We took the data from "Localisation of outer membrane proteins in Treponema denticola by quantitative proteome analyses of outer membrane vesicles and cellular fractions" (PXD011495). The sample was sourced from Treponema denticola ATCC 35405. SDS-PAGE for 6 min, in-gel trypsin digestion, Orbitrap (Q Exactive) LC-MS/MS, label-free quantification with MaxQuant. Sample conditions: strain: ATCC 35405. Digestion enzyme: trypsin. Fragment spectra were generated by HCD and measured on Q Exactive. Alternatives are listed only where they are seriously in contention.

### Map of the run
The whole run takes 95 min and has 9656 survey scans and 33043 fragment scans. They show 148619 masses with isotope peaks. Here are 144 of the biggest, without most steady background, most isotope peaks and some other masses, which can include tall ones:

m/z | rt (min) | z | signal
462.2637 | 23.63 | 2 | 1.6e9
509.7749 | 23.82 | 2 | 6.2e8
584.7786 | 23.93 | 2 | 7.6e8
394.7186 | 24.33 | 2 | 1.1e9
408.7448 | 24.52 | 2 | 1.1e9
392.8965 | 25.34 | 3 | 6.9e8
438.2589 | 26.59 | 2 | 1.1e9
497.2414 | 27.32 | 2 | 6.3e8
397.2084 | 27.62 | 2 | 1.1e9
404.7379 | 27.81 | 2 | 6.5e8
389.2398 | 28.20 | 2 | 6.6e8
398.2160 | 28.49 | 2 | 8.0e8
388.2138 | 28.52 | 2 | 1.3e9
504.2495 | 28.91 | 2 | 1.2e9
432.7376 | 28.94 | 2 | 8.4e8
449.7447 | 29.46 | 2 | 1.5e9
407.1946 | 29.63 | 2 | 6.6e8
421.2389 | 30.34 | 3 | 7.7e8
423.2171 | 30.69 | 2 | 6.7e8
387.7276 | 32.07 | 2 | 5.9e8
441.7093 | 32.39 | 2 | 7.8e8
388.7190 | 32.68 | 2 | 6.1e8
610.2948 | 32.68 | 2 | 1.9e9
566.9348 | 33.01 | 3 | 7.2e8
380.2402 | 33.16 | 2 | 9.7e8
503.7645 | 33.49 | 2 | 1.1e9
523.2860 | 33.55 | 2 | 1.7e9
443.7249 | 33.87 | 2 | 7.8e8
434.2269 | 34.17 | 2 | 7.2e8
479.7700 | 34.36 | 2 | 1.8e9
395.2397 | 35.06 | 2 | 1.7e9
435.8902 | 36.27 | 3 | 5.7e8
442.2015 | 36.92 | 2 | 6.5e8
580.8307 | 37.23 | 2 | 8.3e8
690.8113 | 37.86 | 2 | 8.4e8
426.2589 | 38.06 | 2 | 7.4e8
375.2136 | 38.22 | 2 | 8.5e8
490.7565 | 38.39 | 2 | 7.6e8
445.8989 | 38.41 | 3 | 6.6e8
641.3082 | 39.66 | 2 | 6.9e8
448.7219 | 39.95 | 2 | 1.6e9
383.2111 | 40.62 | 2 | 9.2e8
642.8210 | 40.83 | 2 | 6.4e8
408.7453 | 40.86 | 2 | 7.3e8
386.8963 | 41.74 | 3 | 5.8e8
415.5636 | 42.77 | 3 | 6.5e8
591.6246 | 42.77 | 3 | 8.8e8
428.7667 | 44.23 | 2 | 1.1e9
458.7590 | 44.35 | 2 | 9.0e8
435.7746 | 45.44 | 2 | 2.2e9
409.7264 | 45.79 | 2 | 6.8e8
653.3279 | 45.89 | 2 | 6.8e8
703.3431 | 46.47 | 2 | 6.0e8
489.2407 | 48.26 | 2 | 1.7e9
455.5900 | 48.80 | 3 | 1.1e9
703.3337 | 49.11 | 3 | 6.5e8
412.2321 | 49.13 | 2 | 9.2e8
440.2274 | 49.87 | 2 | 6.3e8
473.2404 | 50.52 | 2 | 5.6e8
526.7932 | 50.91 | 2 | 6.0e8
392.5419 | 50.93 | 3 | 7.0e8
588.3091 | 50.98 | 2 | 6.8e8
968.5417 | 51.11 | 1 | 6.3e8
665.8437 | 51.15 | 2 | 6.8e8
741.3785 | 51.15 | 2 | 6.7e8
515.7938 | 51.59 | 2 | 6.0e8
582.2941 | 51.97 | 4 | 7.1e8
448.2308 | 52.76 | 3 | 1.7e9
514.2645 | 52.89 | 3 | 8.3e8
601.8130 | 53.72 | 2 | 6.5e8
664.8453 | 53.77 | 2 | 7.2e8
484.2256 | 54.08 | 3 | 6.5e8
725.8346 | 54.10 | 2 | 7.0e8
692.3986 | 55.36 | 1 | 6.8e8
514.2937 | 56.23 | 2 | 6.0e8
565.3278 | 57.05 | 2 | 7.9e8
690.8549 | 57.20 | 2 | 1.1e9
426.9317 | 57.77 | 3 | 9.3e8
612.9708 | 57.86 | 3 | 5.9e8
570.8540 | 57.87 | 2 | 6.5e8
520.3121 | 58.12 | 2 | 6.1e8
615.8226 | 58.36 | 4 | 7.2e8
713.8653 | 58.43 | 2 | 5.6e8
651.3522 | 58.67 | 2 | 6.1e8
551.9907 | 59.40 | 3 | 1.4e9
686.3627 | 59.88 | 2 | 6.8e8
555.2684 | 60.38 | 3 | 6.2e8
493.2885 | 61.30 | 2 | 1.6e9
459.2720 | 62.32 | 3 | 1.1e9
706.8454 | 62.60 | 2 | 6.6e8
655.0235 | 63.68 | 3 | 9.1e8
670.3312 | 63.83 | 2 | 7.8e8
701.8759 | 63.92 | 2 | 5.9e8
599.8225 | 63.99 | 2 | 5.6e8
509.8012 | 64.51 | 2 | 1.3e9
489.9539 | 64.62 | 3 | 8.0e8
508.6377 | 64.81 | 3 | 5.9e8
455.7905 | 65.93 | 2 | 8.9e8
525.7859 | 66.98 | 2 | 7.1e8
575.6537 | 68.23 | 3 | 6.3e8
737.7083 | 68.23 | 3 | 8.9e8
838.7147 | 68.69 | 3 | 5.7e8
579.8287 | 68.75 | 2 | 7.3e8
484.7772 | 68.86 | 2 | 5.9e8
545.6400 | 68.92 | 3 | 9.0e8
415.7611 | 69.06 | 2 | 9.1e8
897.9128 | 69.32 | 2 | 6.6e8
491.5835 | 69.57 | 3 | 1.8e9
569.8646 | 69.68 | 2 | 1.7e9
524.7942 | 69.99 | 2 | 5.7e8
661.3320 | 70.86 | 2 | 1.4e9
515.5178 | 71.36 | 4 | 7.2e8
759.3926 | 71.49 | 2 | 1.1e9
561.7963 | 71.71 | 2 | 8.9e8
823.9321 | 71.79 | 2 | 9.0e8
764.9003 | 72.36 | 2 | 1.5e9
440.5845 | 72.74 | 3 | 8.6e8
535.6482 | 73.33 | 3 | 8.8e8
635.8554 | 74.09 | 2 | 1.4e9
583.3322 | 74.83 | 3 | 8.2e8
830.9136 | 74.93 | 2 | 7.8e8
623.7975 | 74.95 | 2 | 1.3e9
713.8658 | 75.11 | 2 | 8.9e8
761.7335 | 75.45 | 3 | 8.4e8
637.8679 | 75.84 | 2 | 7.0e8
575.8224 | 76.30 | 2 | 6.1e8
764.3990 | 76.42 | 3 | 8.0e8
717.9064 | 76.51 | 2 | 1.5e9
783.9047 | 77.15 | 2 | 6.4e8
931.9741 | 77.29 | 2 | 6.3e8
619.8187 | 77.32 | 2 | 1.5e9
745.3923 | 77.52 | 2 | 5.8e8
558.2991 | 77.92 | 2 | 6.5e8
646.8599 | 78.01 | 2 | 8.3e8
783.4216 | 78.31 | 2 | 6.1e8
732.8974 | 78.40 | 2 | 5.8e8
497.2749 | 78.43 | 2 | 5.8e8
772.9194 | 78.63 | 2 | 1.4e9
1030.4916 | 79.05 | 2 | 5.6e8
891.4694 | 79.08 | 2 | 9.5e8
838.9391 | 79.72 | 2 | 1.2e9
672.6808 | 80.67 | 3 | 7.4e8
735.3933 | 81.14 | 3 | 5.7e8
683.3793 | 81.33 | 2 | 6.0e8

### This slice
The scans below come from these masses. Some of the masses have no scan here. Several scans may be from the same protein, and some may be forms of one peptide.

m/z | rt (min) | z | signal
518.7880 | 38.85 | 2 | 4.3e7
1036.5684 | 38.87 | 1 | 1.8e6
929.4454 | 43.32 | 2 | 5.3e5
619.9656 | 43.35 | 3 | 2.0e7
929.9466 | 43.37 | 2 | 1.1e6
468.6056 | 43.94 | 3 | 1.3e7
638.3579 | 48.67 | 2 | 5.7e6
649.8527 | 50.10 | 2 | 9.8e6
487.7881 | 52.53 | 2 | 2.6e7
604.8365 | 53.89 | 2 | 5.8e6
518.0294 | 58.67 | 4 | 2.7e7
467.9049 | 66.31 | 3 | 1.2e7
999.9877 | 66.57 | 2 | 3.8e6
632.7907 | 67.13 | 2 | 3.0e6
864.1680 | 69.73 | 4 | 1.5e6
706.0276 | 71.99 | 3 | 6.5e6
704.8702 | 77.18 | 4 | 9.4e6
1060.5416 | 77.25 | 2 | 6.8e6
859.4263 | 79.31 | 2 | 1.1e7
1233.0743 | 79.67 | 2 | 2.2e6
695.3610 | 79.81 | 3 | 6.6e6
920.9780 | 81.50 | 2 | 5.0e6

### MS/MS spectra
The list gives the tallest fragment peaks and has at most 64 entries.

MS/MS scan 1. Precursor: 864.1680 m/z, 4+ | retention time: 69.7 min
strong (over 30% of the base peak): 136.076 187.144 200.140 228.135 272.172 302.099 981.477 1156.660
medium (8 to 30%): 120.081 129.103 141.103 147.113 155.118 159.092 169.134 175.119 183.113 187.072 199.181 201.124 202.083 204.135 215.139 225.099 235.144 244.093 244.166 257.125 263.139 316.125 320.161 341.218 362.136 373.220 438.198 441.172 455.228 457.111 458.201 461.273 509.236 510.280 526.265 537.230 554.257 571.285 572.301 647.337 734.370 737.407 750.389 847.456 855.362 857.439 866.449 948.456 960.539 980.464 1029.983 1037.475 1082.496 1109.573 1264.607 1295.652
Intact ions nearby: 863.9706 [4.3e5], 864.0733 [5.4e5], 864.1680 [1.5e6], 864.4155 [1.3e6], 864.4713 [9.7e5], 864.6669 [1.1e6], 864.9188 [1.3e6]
Identified fragments:
mz,ion
175.12,y1 +R
272.17,y2 +P
373.22,y3 +T
510.28,y4 +H
737.41,y6 +NL
866.45,y7 +E
981.48,y8 +D
1109.57,y9 +K
1295.65,y10 +W
948.46,y15^2
1029.98,y16^2 +Y
228.14,b2 +NI
341.22,b3 +I
1082.50,b9
1264.61,b11-H2O
200.14,a2
183.11,internal IS-H2O
187.14,internal TL-CO
201.12,internal IS
215.14,internal TL
225.10,internal SH
244.09,internal NE
136.08,Imm-Y
159.09,Imm-W
Proposed peptide: NIIISHEC[Carbamidomethyl]DVTLYNEDEIWKDENLHTPR
Assignment confidence: near certain, 99%
Source protein: Ankyrin repeat protein (TDE_2450, Q73JQ8)
Likely co-fragmented peptide: AANSNLPVLLSGETGVGK, charge 2, m/z 863.97; its peaks: y1 147.11, y2 204.14, b3 257.13, b5 458.20, y5 461.27, b6 571.29, y7 647.34, y8 734.37, y9 847.46, y10 960.54, y12 1156.66

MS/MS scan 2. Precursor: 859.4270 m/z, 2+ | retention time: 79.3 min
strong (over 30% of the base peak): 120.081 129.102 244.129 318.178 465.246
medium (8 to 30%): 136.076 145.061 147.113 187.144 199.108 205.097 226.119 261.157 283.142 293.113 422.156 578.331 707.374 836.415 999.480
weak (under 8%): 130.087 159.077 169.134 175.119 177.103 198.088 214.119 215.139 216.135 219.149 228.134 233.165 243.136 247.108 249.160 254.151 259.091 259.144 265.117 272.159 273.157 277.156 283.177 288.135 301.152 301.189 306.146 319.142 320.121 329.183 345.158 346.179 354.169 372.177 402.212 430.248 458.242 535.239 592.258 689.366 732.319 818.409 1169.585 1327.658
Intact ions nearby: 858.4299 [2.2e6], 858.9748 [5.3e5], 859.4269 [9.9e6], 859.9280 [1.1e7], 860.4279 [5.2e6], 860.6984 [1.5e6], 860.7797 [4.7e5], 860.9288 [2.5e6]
Identified fragments:
mz,ion
147.11,y1 +K
261.16,y2 +N
318.18,y3 +G
465.25,y4 +F
578.33,y5 +L
707.37,y6 +E
836.42,y7 +E
999.48,y8 +Y
1169.59,y10 +GL
1327.66,y12 +GT
145.06,b2 +SG
244.13,b3 +V
129.10,y1-H2O
130.09,y1-NH3
301.15,y3-NH3
689.37,y6-H2O
818.41,y7-H2O
226.12,b3-H2O
216.14,a3
159.08,internal GT
177.10,internal FG-CO
205.10,internal FG
215.14,internal EL-CO
243.14,internal EL
249.16,internal LY-CO
254.15,internal TGL-H2O
259.09,internal EE
265.12,internal YE-CO
272.16,internal TGL
277.16,internal LY
288.14,internal FGT-H2O
293.11,internal YE
306.15,internal FGT
319.14,internal FGN
329.18,internal GTGL
354.17,internal EEL-H2O
372.18,internal EEL
422.16,internal YEE
535.24,internal LYEE
120.08,Imm-F
136.08,Imm-Y
Proposed peptide: SGVFGTGLYEELFGNK
Assignment confidence: near certain, 99%
Source protein: biotin carboxylase (accC, Q73Q53)

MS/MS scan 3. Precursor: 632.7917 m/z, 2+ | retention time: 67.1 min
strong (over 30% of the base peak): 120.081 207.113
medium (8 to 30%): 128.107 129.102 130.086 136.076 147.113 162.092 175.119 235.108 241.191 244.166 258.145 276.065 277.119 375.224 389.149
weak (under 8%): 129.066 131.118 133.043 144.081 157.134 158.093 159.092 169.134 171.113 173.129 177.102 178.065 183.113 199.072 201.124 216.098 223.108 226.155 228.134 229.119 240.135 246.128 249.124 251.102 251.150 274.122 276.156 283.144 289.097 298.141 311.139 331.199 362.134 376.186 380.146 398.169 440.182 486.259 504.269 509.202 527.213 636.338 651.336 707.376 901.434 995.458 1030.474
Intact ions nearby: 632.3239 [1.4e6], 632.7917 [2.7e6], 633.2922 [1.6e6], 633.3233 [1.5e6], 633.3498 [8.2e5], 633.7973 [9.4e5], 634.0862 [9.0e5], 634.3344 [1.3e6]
Identified fragments:
mz,ion
147.11,y1 +K
276.16,y2 +E
375.22,y3 +V
504.27,y4 +E
651.34,y5 +F
901.43,y7 +SY
1030.47,y8 +E
235.11,b2 +SF
129.10,y1-H2O
130.09,y1-NH3
258.15,y2-H2O
486.26,y4-H2O
207.11,a2
201.12,internal EV-CO
223.11,internal SY-CO
229.12,internal EV
249.12,internal FE-CO
251.10,internal SY
277.12,internal FE
283.14,internal YF-CO
311.14,internal YF
362.13,internal ESY-H2O
376.19,internal FEV
380.15,internal ESY
398.17,internal SYF
440.18,internal YFE
527.21,internal FESY
120.08,Imm-F
136.08,Imm-Y
Proposed peptide: SFESYFEVEK
Assignment confidence: near certain, 99%
Source protein: Ankyrin repeat protein (TDE_2450, Q73JQ8)

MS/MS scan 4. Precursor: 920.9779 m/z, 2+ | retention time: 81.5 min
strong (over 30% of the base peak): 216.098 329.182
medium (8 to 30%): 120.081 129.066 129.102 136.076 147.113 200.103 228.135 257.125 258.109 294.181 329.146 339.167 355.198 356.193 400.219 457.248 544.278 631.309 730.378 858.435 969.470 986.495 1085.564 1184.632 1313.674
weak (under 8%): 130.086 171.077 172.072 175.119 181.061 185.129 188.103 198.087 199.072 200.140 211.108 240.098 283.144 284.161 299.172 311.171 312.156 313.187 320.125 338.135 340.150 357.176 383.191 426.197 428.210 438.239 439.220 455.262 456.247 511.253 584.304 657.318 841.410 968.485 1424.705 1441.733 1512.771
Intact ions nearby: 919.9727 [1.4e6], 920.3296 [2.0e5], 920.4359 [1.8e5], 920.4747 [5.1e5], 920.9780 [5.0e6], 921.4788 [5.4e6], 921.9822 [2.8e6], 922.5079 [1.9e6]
Identified fragments:
mz,ion
147.11,y1 +K
294.18,y2 +F
457.25,y3 +Y
544.28,y4 +S
631.31,y5 +S
730.38,y6 +V
858.44,y7 +Q
986.50,y8 +Q
1085.56,y9 +V
1184.63,y10 +V
1313.67,y11 +E
1441.73,y12 +Q
1512.77,y13 +A
216.10,b2 +TN
329.18,b3 +L
400.22,b4 +A
657.32,b6 +QE
129.10,y1-H2O
130.09,y1-NH3
841.41,y7-NH3
968.49,y8-H2O
969.47,y8-NH3
584.30,y10-NH3^2
1424.71,y12-NH3
198.09,b2-H2O
199.07,b2-NH3
311.17,b3-H2O
312.16,b3-NH3
383.19,b4-NH3
511.25,b5-NH3
188.10,a2
185.13,internal LA
200.10,internal AQ
200.14,internal NL-CO
228.14,internal NL
240.10,internal QE-H2O
257.13,internal QQ
258.11,internal QE
299.17,internal NLA
313.19,internal LAQ
320.13,internal SSY-H2O
329.15,internal AQE
338.14,internal SSY
339.17,internal QEV-H2O
356.19,internal VQQ
357.18,internal QEV
455.26,internal VVQQ
456.25,internal QEVV
120.08,Imm-F
136.08,Imm-Y
Proposed peptide: TNLAQEVVQQVSSYFK
Assignment confidence: near certain, 99%
Source protein: ParA family ATPase (TDE_0607, Q73Q37)

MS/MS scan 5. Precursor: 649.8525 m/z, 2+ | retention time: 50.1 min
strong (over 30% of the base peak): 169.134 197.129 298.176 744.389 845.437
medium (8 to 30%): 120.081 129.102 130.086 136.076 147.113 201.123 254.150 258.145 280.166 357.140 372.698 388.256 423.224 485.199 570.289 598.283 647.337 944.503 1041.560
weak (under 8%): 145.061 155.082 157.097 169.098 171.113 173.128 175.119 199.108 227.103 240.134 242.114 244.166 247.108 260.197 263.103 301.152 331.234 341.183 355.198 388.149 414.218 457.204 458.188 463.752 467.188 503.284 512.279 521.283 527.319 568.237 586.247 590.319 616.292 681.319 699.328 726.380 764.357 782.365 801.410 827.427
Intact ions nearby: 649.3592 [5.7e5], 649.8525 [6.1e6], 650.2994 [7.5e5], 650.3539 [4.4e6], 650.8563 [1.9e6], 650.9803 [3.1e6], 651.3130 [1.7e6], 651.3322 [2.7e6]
Identified fragments:
mz,ion
147.11,y1 +K
260.20,y2 +I
331.23,y3 +A
388.26,y4 +G
503.28,y5 +D
590.32,y6 +S
647.34,y7 +G
744.39,y8 +P
372.70,y8^2
845.44,y9 +T
423.22,y9^2
944.50,y10 +V
1041.56,y11 +P
521.28,y11^2
145.06,b2 +SG
258.15,b3 +L
355.20,b4 +P
129.10,y1-H2O
130.09,y1-NH3
726.38,y8-H2O
827.43,y9-H2O
414.22,y9-H2O^2
463.75,y10-H2O^2
512.28,y11-H2O^2
240.13,b3-H2O
155.08,internal PG
169.13,internal PV-CO
171.11,internal GL
173.13,internal VT-CO
197.13,internal PV
199.11,internal TP
201.12,internal VT
242.11,internal PGS
280.17,internal PVT-H2O
298.18,internal PVT
357.14,internal PGSD
485.20,internal PGSDGA
Proposed peptide: SGLPVTPGSDGAIK
Assignment confidence: near certain, 99%
Source protein: biotin carboxylase (accC, Q73Q53)

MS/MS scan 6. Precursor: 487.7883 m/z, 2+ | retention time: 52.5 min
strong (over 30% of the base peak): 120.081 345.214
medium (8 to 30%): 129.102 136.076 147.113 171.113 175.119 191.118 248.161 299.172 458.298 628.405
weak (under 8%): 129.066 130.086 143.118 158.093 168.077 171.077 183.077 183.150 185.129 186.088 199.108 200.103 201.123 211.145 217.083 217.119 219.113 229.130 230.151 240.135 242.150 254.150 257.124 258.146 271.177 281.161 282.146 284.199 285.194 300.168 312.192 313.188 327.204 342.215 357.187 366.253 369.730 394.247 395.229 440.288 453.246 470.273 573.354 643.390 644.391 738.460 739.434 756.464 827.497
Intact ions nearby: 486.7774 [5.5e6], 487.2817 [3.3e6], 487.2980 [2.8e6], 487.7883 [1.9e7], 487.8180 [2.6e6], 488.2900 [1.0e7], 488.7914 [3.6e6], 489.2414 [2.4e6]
Identified fragments:
mz,ion
147.11,y1 +K
248.16,y2 +T
345.21,y3 +P
458.30,y4 +L
628.41,y6 +GI
756.46,y7 +Q
827.50,y8 +A
219.11,b2 +FA
129.10,y1-H2O
130.09,y1-NH3
230.15,y2-H2O
327.20,y3-H2O
440.29,y4-H2O
739.43,y7-NH3
369.73,y7-H2O^2
191.12,a2
143.12,internal GI-CO
158.09,internal QG-CO
171.11,internal GI
183.15,internal LP-CO
186.09,internal QG
199.11,internal PT
200.10,internal AQ
211.15,internal LP
257.12,internal AQG
284.20,internal GIL
299.17,internal QGI
312.19,internal LPT
120.08,Imm-F
Proposed peptide: FAQGILPTK
Assignment confidence: near certain, 99%
Source protein: biotin carboxylase (accC, Q73Q53)

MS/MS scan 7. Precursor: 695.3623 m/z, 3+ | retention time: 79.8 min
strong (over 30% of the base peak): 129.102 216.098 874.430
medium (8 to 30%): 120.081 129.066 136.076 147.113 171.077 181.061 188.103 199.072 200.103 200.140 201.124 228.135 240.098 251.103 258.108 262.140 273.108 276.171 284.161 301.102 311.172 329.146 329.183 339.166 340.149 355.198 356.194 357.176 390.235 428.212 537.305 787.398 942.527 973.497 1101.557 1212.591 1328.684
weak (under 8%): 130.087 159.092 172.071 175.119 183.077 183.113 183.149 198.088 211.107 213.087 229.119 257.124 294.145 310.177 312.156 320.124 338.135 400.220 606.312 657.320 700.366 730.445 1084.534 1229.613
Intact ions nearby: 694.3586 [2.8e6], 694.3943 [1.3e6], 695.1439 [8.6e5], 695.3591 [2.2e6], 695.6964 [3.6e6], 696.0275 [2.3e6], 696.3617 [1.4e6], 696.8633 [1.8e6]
Relative to scan 4, this peptide measures about 243.12 Da heavier. The peaks in common include that scan's b2, b3, b4, b6 and y1. Shifted by that mass: scan 4's y2 to 537.31 (y4 here), y3 to 700.37 (y5 here), y4 to 787.40 (y6 here), y5 to 874.43 (y7 here), y6 to 973.50 (y8 here).
Identified fragments:
mz,ion
147.11,y1 +K
262.14,y2 +D
390.24,y3 +K
537.31,y4 +F
700.37,y5 +Y
787.40,y6 +S
874.43,y7 +S
973.50,y8 +V
1101.56,y9 +Q
1229.61,y10 +Q
1328.68,y11 +V
216.10,b2 +TN
329.18,b3 +L
400.22,b4 +A
657.32,b6 +QE
129.10,y1-H2O
130.09,y1-NH3
1084.53,y9-NH3
1212.59,y10-NH3
606.31,y10-H2O^2
198.09,b2-H2O
199.07,b2-NH3
311.17,b3-H2O
312.16,b3-NH3
188.10,a2
200.10,internal AQ
200.14,internal NL-CO
201.12,internal EV-CO
211.11,internal EV-H2O
228.14,internal NL
229.12,internal EV
240.10,internal QE-H2O
251.10,internal SY
257.12,internal QQ
258.11,internal QE
276.17,internal FK
320.12,internal SSY-H2O
329.15,internal AQE
338.14,internal SSY
339.17,internal QEV-H2O
356.19,internal VQQ
357.18,internal QEV
428.21,internal AQEV
120.08,Imm-F
136.08,Imm-Y
Proposed peptide: TNLAQEVVQQVSSYFKDK
Assignment confidence: near certain, 99%
Source protein: ParA family ATPase (TDE_0607, Q73Q37)

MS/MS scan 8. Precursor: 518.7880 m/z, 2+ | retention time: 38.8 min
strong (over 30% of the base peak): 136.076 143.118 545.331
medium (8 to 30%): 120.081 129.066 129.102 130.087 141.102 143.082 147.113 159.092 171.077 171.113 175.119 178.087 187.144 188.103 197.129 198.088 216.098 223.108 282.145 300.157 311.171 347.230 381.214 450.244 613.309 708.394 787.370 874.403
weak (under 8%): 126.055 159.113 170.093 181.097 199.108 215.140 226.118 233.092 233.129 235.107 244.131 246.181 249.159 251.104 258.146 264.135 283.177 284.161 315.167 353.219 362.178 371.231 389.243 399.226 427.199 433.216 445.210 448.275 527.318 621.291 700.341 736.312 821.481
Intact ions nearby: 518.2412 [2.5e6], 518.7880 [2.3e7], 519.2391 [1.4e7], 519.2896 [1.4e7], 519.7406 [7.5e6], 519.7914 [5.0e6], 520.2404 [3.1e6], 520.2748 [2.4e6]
Identified fragments:
mz,ion
147.11,y1 +K
246.18,y2 +V
347.23,y3 +T
448.28,y4 +T
545.33,y5 +P
708.39,y6 +Y
821.48,y7 +I
216.10,b2 +NT
129.10,y1-H2O
130.09,y1-NH3
527.32,y5-H2O
198.09,b2-H2O
311.17,b3-H2O
188.10,a2
171.11,internal PT-CO
181.10,internal PT-H2O
187.14,internal TI-CO
197.13,internal TI-H2O
199.11,internal PT
215.14,internal TI
282.15,internal PTT-H2O
300.16,internal PTT
399.23,internal PTTV
136.08,Imm-Y
Proposed peptide: NTIYPTTVK
Assignment confidence: near certain, 99%
Source protein: ParA family ATPase (TDE_0607, Q73Q37)
Likely co-fragmented peptide: YSSSYAGFR, charge 2, m/z 519.24; its peaks: y1 175.12, b2 251.10, y4 450.24, y5 613.31, y6 700.34, y7 787.37, y8 874.40

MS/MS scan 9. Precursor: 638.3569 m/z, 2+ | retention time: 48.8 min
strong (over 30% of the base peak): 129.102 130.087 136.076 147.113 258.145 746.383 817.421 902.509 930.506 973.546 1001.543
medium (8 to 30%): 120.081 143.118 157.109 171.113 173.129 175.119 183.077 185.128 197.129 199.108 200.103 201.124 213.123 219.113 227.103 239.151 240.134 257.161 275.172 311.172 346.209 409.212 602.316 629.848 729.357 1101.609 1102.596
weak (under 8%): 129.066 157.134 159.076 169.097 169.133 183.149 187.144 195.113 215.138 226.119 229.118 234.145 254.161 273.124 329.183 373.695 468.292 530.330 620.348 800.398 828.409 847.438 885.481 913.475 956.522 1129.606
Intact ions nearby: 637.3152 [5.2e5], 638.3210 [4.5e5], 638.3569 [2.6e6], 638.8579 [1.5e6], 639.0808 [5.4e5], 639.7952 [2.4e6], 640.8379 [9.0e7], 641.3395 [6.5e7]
Identified fragments:
mz,ion
147.11,y1 +K
275.17,y2 +Q
346.21,y3 +A
530.33,y5 +AL
254.16,b2 +RP
468.29,b4 +TI
746.38,b6 +YD
373.70,b6^2
817.42,b7 +A
409.21,b7^2
930.51,b8 +L
1001.54,b9 +A
1129.61,b10 +Q
129.10,y1-H2O
130.09,y1-NH3
257.16,y2-H2O
258.15,y2-NH3
329.18,y3-NH3
729.36,b6-NH3
800.40,b7-NH3
913.48,b8-NH3
902.51,a8
973.55,a9
1101.61,a10
629.85,precursor-NH3^2
157.13,internal AL-CO
171.11,internal PT-CO
185.13,internal AL
187.14,internal TI-CO
197.13,internal TI-H2O
199.11,internal PT
200.10,internal AQ
215.14,internal TI
136.08,Imm-Y
Proposed peptide: RPTIYDALAQK
Assignment confidence: near certain, 99%
Source protein: ParA family ATPase (TDE_0607, Q73Q37)

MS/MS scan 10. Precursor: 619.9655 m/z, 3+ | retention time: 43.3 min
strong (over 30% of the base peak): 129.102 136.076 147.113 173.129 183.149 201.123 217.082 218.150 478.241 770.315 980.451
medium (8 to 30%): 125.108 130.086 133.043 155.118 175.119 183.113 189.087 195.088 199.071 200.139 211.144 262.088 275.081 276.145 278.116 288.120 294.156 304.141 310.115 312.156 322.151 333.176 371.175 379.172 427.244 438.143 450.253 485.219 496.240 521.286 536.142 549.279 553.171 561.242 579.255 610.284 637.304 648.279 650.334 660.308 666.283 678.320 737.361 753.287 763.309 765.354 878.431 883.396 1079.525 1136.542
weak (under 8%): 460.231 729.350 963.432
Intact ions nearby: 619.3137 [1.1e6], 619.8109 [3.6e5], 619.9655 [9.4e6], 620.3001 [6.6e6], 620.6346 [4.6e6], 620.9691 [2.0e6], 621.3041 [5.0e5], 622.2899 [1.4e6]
Identified fragments:
mz,ion
147.11,y1 +K
218.15,y2 +A
333.18,y3 +D
496.24,y4 +Y
610.28,y5 +N
770.32,y6 +C[Carbamidomethyl]
883.40,y7 +I
980.45,y8 +P
1079.53,y9 +V
1136.54,y10 +G
637.30,y11^2 +H
729.35,y13^2 +PS
201.12,b2 +LS
878.43,b9
129.10,y1-H2O
130.09,y1-NH3
200.14,y2-H2O
753.29,y6-NH3
963.43,y8-NH3
183.11,b2-H2O
312.16,b3-H2O
173.13,a2
183.15,internal PI-CO
189.09,internal SE-CO
195.09,internal HG
199.07,internal SE-H2O
211.14,internal PI
217.08,internal SE
275.08,internal C[Carbamidomethyl]N
278.12,internal NY
288.12,internal SEA
294.16,internal HGV
304.14,internal PSH-H2O
322.15,internal PSH
371.18,internal PIC[Carbamidomethyl]
379.17,internal PSHG
438.14,internal C[Carbamidomethyl]NY
478.24,internal PSHGV
485.22,internal PIC[Carbamidomethyl]N
553.17,internal C[Carbamidomethyl]NYD
648.28,internal PIC[Carbamidomethyl]NY
763.31,internal PIC[Carbamidomethyl]NYD
133.04,Imm-C(cam)
136.08,Imm-Y
Proposed peptide: LSEAPSHGVPIC[Carbamidomethyl]NYDAK
Assignment confidence: near certain, 99%
Source protein: ParA family ATPase (TDE_0607, Q73Q37)

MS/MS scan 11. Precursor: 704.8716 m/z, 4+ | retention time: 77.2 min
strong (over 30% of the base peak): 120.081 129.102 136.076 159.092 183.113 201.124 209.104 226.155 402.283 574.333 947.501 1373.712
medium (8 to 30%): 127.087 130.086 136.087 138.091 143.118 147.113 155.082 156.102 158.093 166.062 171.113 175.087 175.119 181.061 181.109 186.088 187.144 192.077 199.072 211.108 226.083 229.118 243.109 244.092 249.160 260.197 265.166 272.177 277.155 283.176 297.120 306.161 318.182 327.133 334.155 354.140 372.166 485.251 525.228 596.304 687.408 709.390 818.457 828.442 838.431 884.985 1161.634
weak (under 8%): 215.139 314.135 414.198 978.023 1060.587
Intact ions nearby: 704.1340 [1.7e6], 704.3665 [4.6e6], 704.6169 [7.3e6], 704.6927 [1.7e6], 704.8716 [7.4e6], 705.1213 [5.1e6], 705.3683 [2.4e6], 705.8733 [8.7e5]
Identified fragments:
mz,ion
175.12,y1 +R
402.28,y3 +KV
574.33,y5 +GD
687.41,y6 +L
818.46,y7 +M
947.50,y8 +E
1060.59,y9 +I
1161.63,y10 +T
1373.71,y12 +PD
828.44,y15^2 +GPK
884.99,y16^2 +I
978.02,y17^2 +W
229.12,b2 +EV
158.09,y1-NH3
211.11,b2-H2O
525.23,b5-H2O
201.12,a2
243.11,internal NAG
283.18,internal GPK
314.14,internal PDT
318.18,internal GLF
414.20,internal VENA
120.08,Imm-F
159.09,Imm-W
Proposed peptide: EVENAGLFWIGPKPDTIEMLGDKVR with an M+2 precursor
Assignment confidence: near certain, 99%
Source protein: biotin carboxylase (accC, Q73Q53)

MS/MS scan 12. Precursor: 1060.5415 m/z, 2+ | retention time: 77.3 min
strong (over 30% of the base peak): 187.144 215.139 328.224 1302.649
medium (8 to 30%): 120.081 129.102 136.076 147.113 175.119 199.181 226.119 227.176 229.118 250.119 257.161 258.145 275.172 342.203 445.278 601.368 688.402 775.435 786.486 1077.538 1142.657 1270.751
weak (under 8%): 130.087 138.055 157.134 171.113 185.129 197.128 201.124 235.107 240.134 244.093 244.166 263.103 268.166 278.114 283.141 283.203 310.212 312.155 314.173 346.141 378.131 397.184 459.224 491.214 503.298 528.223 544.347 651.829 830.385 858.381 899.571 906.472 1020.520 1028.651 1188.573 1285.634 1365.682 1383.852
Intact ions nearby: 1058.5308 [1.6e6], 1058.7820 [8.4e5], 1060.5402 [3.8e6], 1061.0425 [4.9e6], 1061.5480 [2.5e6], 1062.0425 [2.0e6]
Identified fragments:
mz,ion
147.11,y1 +K
275.17,y2 +Q
445.28,y4 +GI
544.35,y5 +V
601.37,y6 +G
688.40,y7 +S
775.44,y8 +S
906.47,y9 +M
1020.52,y10 +N
1077.54,y11 +G
1302.65,y13 +PQ
651.83,y13^2
215.14,b2 +TL
328.22,b3 +L
129.10,y1-H2O
130.09,y1-NH3
257.16,y2-H2O
258.15,y2-NH3
1188.57,y12-NH3
1285.63,y13-NH3
197.13,b2-H2O
310.21,b3-H2O
187.14,a2
171.11,internal GI
199.18,internal LL-CO
201.12,internal ID-CO
226.12,internal PQ
227.18,internal LL
229.12,internal ID
235.11,internal DF-CO
263.10,internal DF
283.14,internal PQG
342.20,internal LID
378.13,internal DFD
397.18,internal PQGN
491.21,internal IDFD
528.22,internal PQGNM
120.08,Imm-F
Proposed peptide: TLLIDFDPQGNMSSGVGIQK
Assignment confidence: near certain, 99%
Source protein: ParA family ATPase (TDE_0607, Q73Q37)

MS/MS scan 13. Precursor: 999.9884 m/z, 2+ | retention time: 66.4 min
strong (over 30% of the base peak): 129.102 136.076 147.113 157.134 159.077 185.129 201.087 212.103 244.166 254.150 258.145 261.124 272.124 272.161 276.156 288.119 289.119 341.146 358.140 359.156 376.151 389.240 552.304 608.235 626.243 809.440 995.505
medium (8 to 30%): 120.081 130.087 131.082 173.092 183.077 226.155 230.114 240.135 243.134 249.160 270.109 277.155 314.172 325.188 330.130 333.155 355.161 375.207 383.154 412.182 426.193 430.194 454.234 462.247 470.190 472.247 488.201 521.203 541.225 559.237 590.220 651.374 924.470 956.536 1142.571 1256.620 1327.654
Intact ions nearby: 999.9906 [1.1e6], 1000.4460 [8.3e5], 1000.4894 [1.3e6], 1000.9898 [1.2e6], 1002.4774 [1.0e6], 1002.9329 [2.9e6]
Identified fragments:
mz,ion
147.11,y1 +K
276.16,y2 +E
389.24,y3 +I
552.30,y4 +Y
651.37,y5 +V
809.44,y7 +GT
924.47,y8 +D
995.51,y9 +A
1142.57,y10 +F
1256.62,y11 +N
1327.65,y12 +A
185.13,b2 +IA
272.16,b3 +S
129.10,y1-H2O
130.09,y1-NH3
258.15,y2-H2O
254.15,b3-H2O
325.19,b4-H2O
454.23,b5-H2O
157.13,a2
244.17,a3
131.08,internal AS-CO
159.08,internal AS
173.09,internal AE-CO
183.08,internal AE-H2O
201.09,internal AE
212.10,internal ASA-H2O
230.11,internal ASA
243.13,internal IE
249.16,internal YI-CO
270.11,internal SAE-H2O
272.12,internal AEA
277.16,internal YI
288.12,internal SAE
330.13,internal EAE
333.16,internal ANF
359.16,internal ASAE
120.08,Imm-F
136.08,Imm-Y
Proposed peptide: IASAEAEANFADGTVYIEK
Assignment confidence: near certain, 99%
Source protein: biotin carboxylase (accC, Q73Q53)

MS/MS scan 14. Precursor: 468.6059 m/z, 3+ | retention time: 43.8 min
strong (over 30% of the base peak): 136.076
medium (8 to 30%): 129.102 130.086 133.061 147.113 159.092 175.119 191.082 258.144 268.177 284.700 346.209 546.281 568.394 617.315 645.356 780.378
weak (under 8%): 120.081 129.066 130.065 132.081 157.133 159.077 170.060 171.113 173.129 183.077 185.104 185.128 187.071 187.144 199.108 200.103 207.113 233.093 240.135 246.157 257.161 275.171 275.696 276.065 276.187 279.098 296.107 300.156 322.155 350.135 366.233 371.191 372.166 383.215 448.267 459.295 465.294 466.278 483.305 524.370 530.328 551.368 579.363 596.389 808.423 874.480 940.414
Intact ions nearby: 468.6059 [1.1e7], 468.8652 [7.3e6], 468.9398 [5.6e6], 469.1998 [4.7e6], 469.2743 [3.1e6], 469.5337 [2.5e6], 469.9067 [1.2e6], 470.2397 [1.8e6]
Compared with scan 9, this peptide measures about 128.10 Da heavier. The peaks in common include scan 9's y1, y2, y3 and y5. Shifted by that mass: scan 9's b4 to 596.39 (b5 here), b6 to 874.48 (b7 here).
Identified fragments:
mz,ion
147.11,y1 +K
275.17,y2 +Q
346.21,y3 +A
459.30,y4 +L
530.33,y5 +A
645.36,y6 +D
808.42,y7 +Y
483.31,b4
596.39,b5 +I
874.48,b7 +YD
129.10,y1-H2O
130.09,y1-NH3
257.16,y2-H2O
258.14,y2-NH3
268.18,b2-NH3
465.29,b4-H2O
466.28,b4-NH3
579.36,b5-NH3
568.39,a5
157.13,internal AL-CO
159.08,internal DA-CO
171.11,internal PT-CO
185.13,internal AL
187.07,internal DA
199.11,internal PT
200.10,internal AQ
279.10,internal YD
300.16,internal DAL
350.14,internal YDA
371.19,internal DALA
136.08,Imm-Y
Proposed peptide: KRPTIYDALAQK
Assignment confidence: near certain, 99%
Source protein: ParA family ATPase (TDE_0607, Q73Q37)
Likely co-fragmented peptide: YWDC[Carbamidomethyl]YAYHAR, charge 3, m/z 468.87; its peaks: y1 175.12, y2 246.16, y3 383.22, y4 546.28, y5 617.32, y6 780.38, y7 940.41

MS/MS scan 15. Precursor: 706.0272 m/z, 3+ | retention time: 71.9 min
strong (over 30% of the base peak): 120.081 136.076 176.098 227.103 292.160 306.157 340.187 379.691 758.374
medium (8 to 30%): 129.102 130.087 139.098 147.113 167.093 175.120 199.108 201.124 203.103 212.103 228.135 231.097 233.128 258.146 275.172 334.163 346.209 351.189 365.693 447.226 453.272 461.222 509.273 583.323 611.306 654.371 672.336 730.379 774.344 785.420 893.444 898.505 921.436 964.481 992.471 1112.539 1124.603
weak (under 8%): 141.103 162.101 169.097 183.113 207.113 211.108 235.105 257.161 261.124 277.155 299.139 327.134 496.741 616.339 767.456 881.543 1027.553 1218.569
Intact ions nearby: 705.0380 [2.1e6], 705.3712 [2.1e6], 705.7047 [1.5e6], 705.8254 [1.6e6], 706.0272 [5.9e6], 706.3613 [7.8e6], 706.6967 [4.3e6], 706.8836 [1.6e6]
Identified fragments: nothing assigned
Proposed peptide: none found

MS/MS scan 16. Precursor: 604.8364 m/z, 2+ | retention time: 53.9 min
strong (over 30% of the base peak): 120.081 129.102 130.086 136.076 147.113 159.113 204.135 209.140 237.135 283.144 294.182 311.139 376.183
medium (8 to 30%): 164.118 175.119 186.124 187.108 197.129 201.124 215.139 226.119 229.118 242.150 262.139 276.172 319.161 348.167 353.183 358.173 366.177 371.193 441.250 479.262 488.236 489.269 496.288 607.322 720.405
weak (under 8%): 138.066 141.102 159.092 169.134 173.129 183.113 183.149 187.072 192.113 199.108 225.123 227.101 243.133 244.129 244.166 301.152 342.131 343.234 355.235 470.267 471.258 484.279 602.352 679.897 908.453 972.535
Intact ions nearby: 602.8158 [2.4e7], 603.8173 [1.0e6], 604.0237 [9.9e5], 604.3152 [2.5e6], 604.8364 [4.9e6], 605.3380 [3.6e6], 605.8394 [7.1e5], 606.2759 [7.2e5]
Identified fragments:
mz,ion
147.11,y1 +K
204.14,y2 +G
319.16,y3 +N[Deamidated]
376.18,y4 +G
489.27,y5 +L
602.35,y6 +I
972.54,y9 +ELQ
237.14,b2 +HV
366.18,b3 +E
479.26,b4 +L
607.32,b5 +Q
720.41,b6 +I
129.10,y1-H2O
130.09,y1-NH3
186.12,y2-H2O
187.11,y2-NH3
301.15,y3-H2O
358.17,y4-H2O
348.17,b3-H2O
209.14,a2
353.18,internal ELQ-H2O
355.24,internal LQI
371.19,internal ELQ
484.28,internal ELQI
Proposed peptide: HVELQILGN[Deamidated]GK
Assignment confidence: near certain, 99%
Source protein: biotin carboxylase (accC, Q73Q53)

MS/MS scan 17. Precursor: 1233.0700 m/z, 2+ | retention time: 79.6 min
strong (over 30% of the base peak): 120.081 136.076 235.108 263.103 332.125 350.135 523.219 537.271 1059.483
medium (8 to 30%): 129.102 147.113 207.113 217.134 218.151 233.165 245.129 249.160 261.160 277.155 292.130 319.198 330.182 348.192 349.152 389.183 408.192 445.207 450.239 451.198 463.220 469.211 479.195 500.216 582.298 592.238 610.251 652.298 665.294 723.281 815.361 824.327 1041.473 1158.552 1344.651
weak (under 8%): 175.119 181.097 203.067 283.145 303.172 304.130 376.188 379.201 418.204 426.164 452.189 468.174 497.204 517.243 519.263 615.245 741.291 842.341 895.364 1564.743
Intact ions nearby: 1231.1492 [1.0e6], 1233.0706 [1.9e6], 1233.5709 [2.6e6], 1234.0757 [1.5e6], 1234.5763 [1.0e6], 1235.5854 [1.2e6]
Identified fragments:
mz,ion
147.11,y1 +K
218.15,y2 +A
319.20,y3 +T
450.24,y4 +M
537.27,y5 +S
652.30,y6 +D
815.36,y7 +Y
1059.48,y9 +PF
1158.55,y10 +V
1344.65,y12 +SV
1564.74,y14 +GY
263.10,b2 +FD
350.14,b3 +S
497.20,b4 +F
129.10,y1-H2O
519.26,y5-H2O
1041.47,y9-H2O
332.13,b3-H2O
479.20,b4-H2O
235.11,a2
469.21,a4
203.07,internal DS
217.13,internal PF-CO
233.17,internal FL-CO
245.13,internal PF
249.16,internal LY-CO
261.16,internal FL
277.16,internal LY
292.13,internal YQ
330.18,internal SFL-H2O
348.19,internal SFL
349.15,internal YQG
408.19,internal PFY
426.16,internal FYD
463.22,internal DSFL
523.22,internal PFYD
610.25,internal PFYDS
741.29,internal PFYDSM
120.08,Imm-F
136.08,Imm-Y
Proposed peptide: FDSFLYQGYSVVPFYDSMTAK
Assignment confidence: near certain, 99%
Source protein: biotin carboxylase (accC, Q73Q53)

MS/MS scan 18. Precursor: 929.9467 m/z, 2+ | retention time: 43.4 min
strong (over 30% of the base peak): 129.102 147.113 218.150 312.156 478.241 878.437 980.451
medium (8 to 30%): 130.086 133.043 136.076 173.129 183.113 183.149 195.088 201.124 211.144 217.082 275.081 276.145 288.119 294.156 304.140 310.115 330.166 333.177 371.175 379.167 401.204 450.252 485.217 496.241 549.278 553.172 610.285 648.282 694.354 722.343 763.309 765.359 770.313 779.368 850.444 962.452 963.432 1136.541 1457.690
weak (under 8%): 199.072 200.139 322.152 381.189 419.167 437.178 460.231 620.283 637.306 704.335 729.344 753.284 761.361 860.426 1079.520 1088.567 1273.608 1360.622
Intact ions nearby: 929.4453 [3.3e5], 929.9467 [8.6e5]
Identified fragments:
mz,ion
147.11,y1 +K
218.15,y2 +A
333.18,y3 +D
496.24,y4 +Y
610.29,y5 +N
770.31,y6 +C[Carbamidomethyl]
980.45,y8 +PI
1079.52,y9 +V
1136.54,y10 +G
1273.61,y11 +H
637.31,y11^2
1360.62,y12 +S
1457.69,y13 +P
729.34,y13^2
201.12,b2 +LS
330.17,b3 +E
401.20,b4 +A
722.34,b7 +PSH
779.37,b8 +G
878.44,b9 +V
1088.57,b11 +PI
129.10,y1-H2O
130.09,y1-NH3
200.14,y2-H2O
753.28,y6-NH3
963.43,y8-NH3
183.11,b2-H2O
312.16,b3-H2O
704.34,b7-H2O
761.36,b8-H2O
860.43,b9-H2O
173.13,a2
694.35,a7
850.44,a9
183.15,internal PI-CO
195.09,internal HG
199.07,internal SE-H2O
211.14,internal PI
217.08,internal SE
275.08,internal C[Carbamidomethyl]N
288.12,internal SEA
294.16,internal HGV
304.14,internal PSH-H2O
322.15,internal PSH
371.18,internal PIC[Carbamidomethyl]
381.19,internal SHGV
478.24,internal PSHGV
485.22,internal PIC[Carbamidomethyl]N
553.17,internal C[Carbamidomethyl]NYD
648.28,internal PIC[Carbamidomethyl]NY
763.31,internal PIC[Carbamidomethyl]NYD
133.04,Imm-C(cam)
136.08,Imm-Y
Proposed peptide: LSEAPSHGVPIC[Carbamidomethyl]NYDAK with an M+1 precursor
Assignment confidence: near certain, 99%
Source protein: ParA family ATPase (TDE_0607, Q73Q37)

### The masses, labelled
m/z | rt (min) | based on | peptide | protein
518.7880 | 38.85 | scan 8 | NTIYPTTVK | ParA family ATPase (Q73Q37)
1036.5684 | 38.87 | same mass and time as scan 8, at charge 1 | NTIYPTTVK | ParA family ATPase (Q73Q37)
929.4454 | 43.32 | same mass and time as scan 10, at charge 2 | LSEAPSHGVPIC[Carbamidomethyl]NYDAK | ParA family ATPase (Q73Q37)
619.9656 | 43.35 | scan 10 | LSEAPSHGVPIC[Carbamidomethyl]NYDAK | ParA family ATPase (Q73Q37)
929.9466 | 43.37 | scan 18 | LSEAPSHGVPIC[Carbamidomethyl]NYDAK with an M+1 precursor | ParA family ATPase (Q73Q37)
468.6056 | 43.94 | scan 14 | KRPTIYDALAQK | ParA family ATPase (Q73Q37)
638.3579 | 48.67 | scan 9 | RPTIYDALAQK | ParA family ATPase (Q73Q37)
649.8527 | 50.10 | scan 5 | SGLPVTPGSDGAIK | accC
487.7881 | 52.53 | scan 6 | FAQGILPTK | accC
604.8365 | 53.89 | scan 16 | HVELQILGN[Deamidated]GK | accC
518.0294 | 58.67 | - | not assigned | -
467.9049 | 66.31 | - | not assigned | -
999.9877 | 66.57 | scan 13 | IASAEAEANFADGTVYIEK | accC
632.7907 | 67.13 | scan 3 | SFESYFEVEK | Ankyrin repeat protein (Q73JQ8)
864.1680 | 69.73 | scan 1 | NIIISHEC[Carbamidomethyl]DVTLYNEDEIWKDENLHTPR | Ankyrin repeat protein (Q73JQ8)
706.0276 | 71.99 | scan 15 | not assigned | -
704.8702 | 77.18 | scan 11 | EVENAGLFWIGPKPDTIEMLGDKVR with an M+2 precursor | accC
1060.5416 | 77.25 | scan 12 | TLLIDFDPQGNMSSGVGIQK | ParA family ATPase (Q73Q37)
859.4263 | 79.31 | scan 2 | SGVFGTGLYEELFGNK | accC
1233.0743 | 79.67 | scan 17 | FDSFLYQGYSVVPFYDSMTAK | accC
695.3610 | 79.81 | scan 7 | TNLAQEVVQQVSSYFKDK | ParA family ATPase (Q73Q37)
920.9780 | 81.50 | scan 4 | TNLAQEVVQQVSSYFK | ParA family ATPase (Q73Q37)

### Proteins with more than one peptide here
- Scans 1 and 3: 2 peptides of Ankyrin repeat protein (TDE_2450, Q73JQ8). These scans cover residues 20-47 and 110-119 of its 300 residues.
- Scans 2, 5, 6, 11, 13, 16 and 17: 7 peptides of biotin carboxylase (accC, Q73Q53). These scans cover residues 94-118, 126-139, 183-201, 208-218, 322-330, 359-379 and 424-439 of its 439 residues.
- Scans 4, 7, 8, 9, 10, 12, 14 and 18: 7 peptides of ParA family ATPase (TDE_0607, Q73Q37). These scans cover residues 34-65, 70-78, 188-205 and 217-233 of its 251 residues.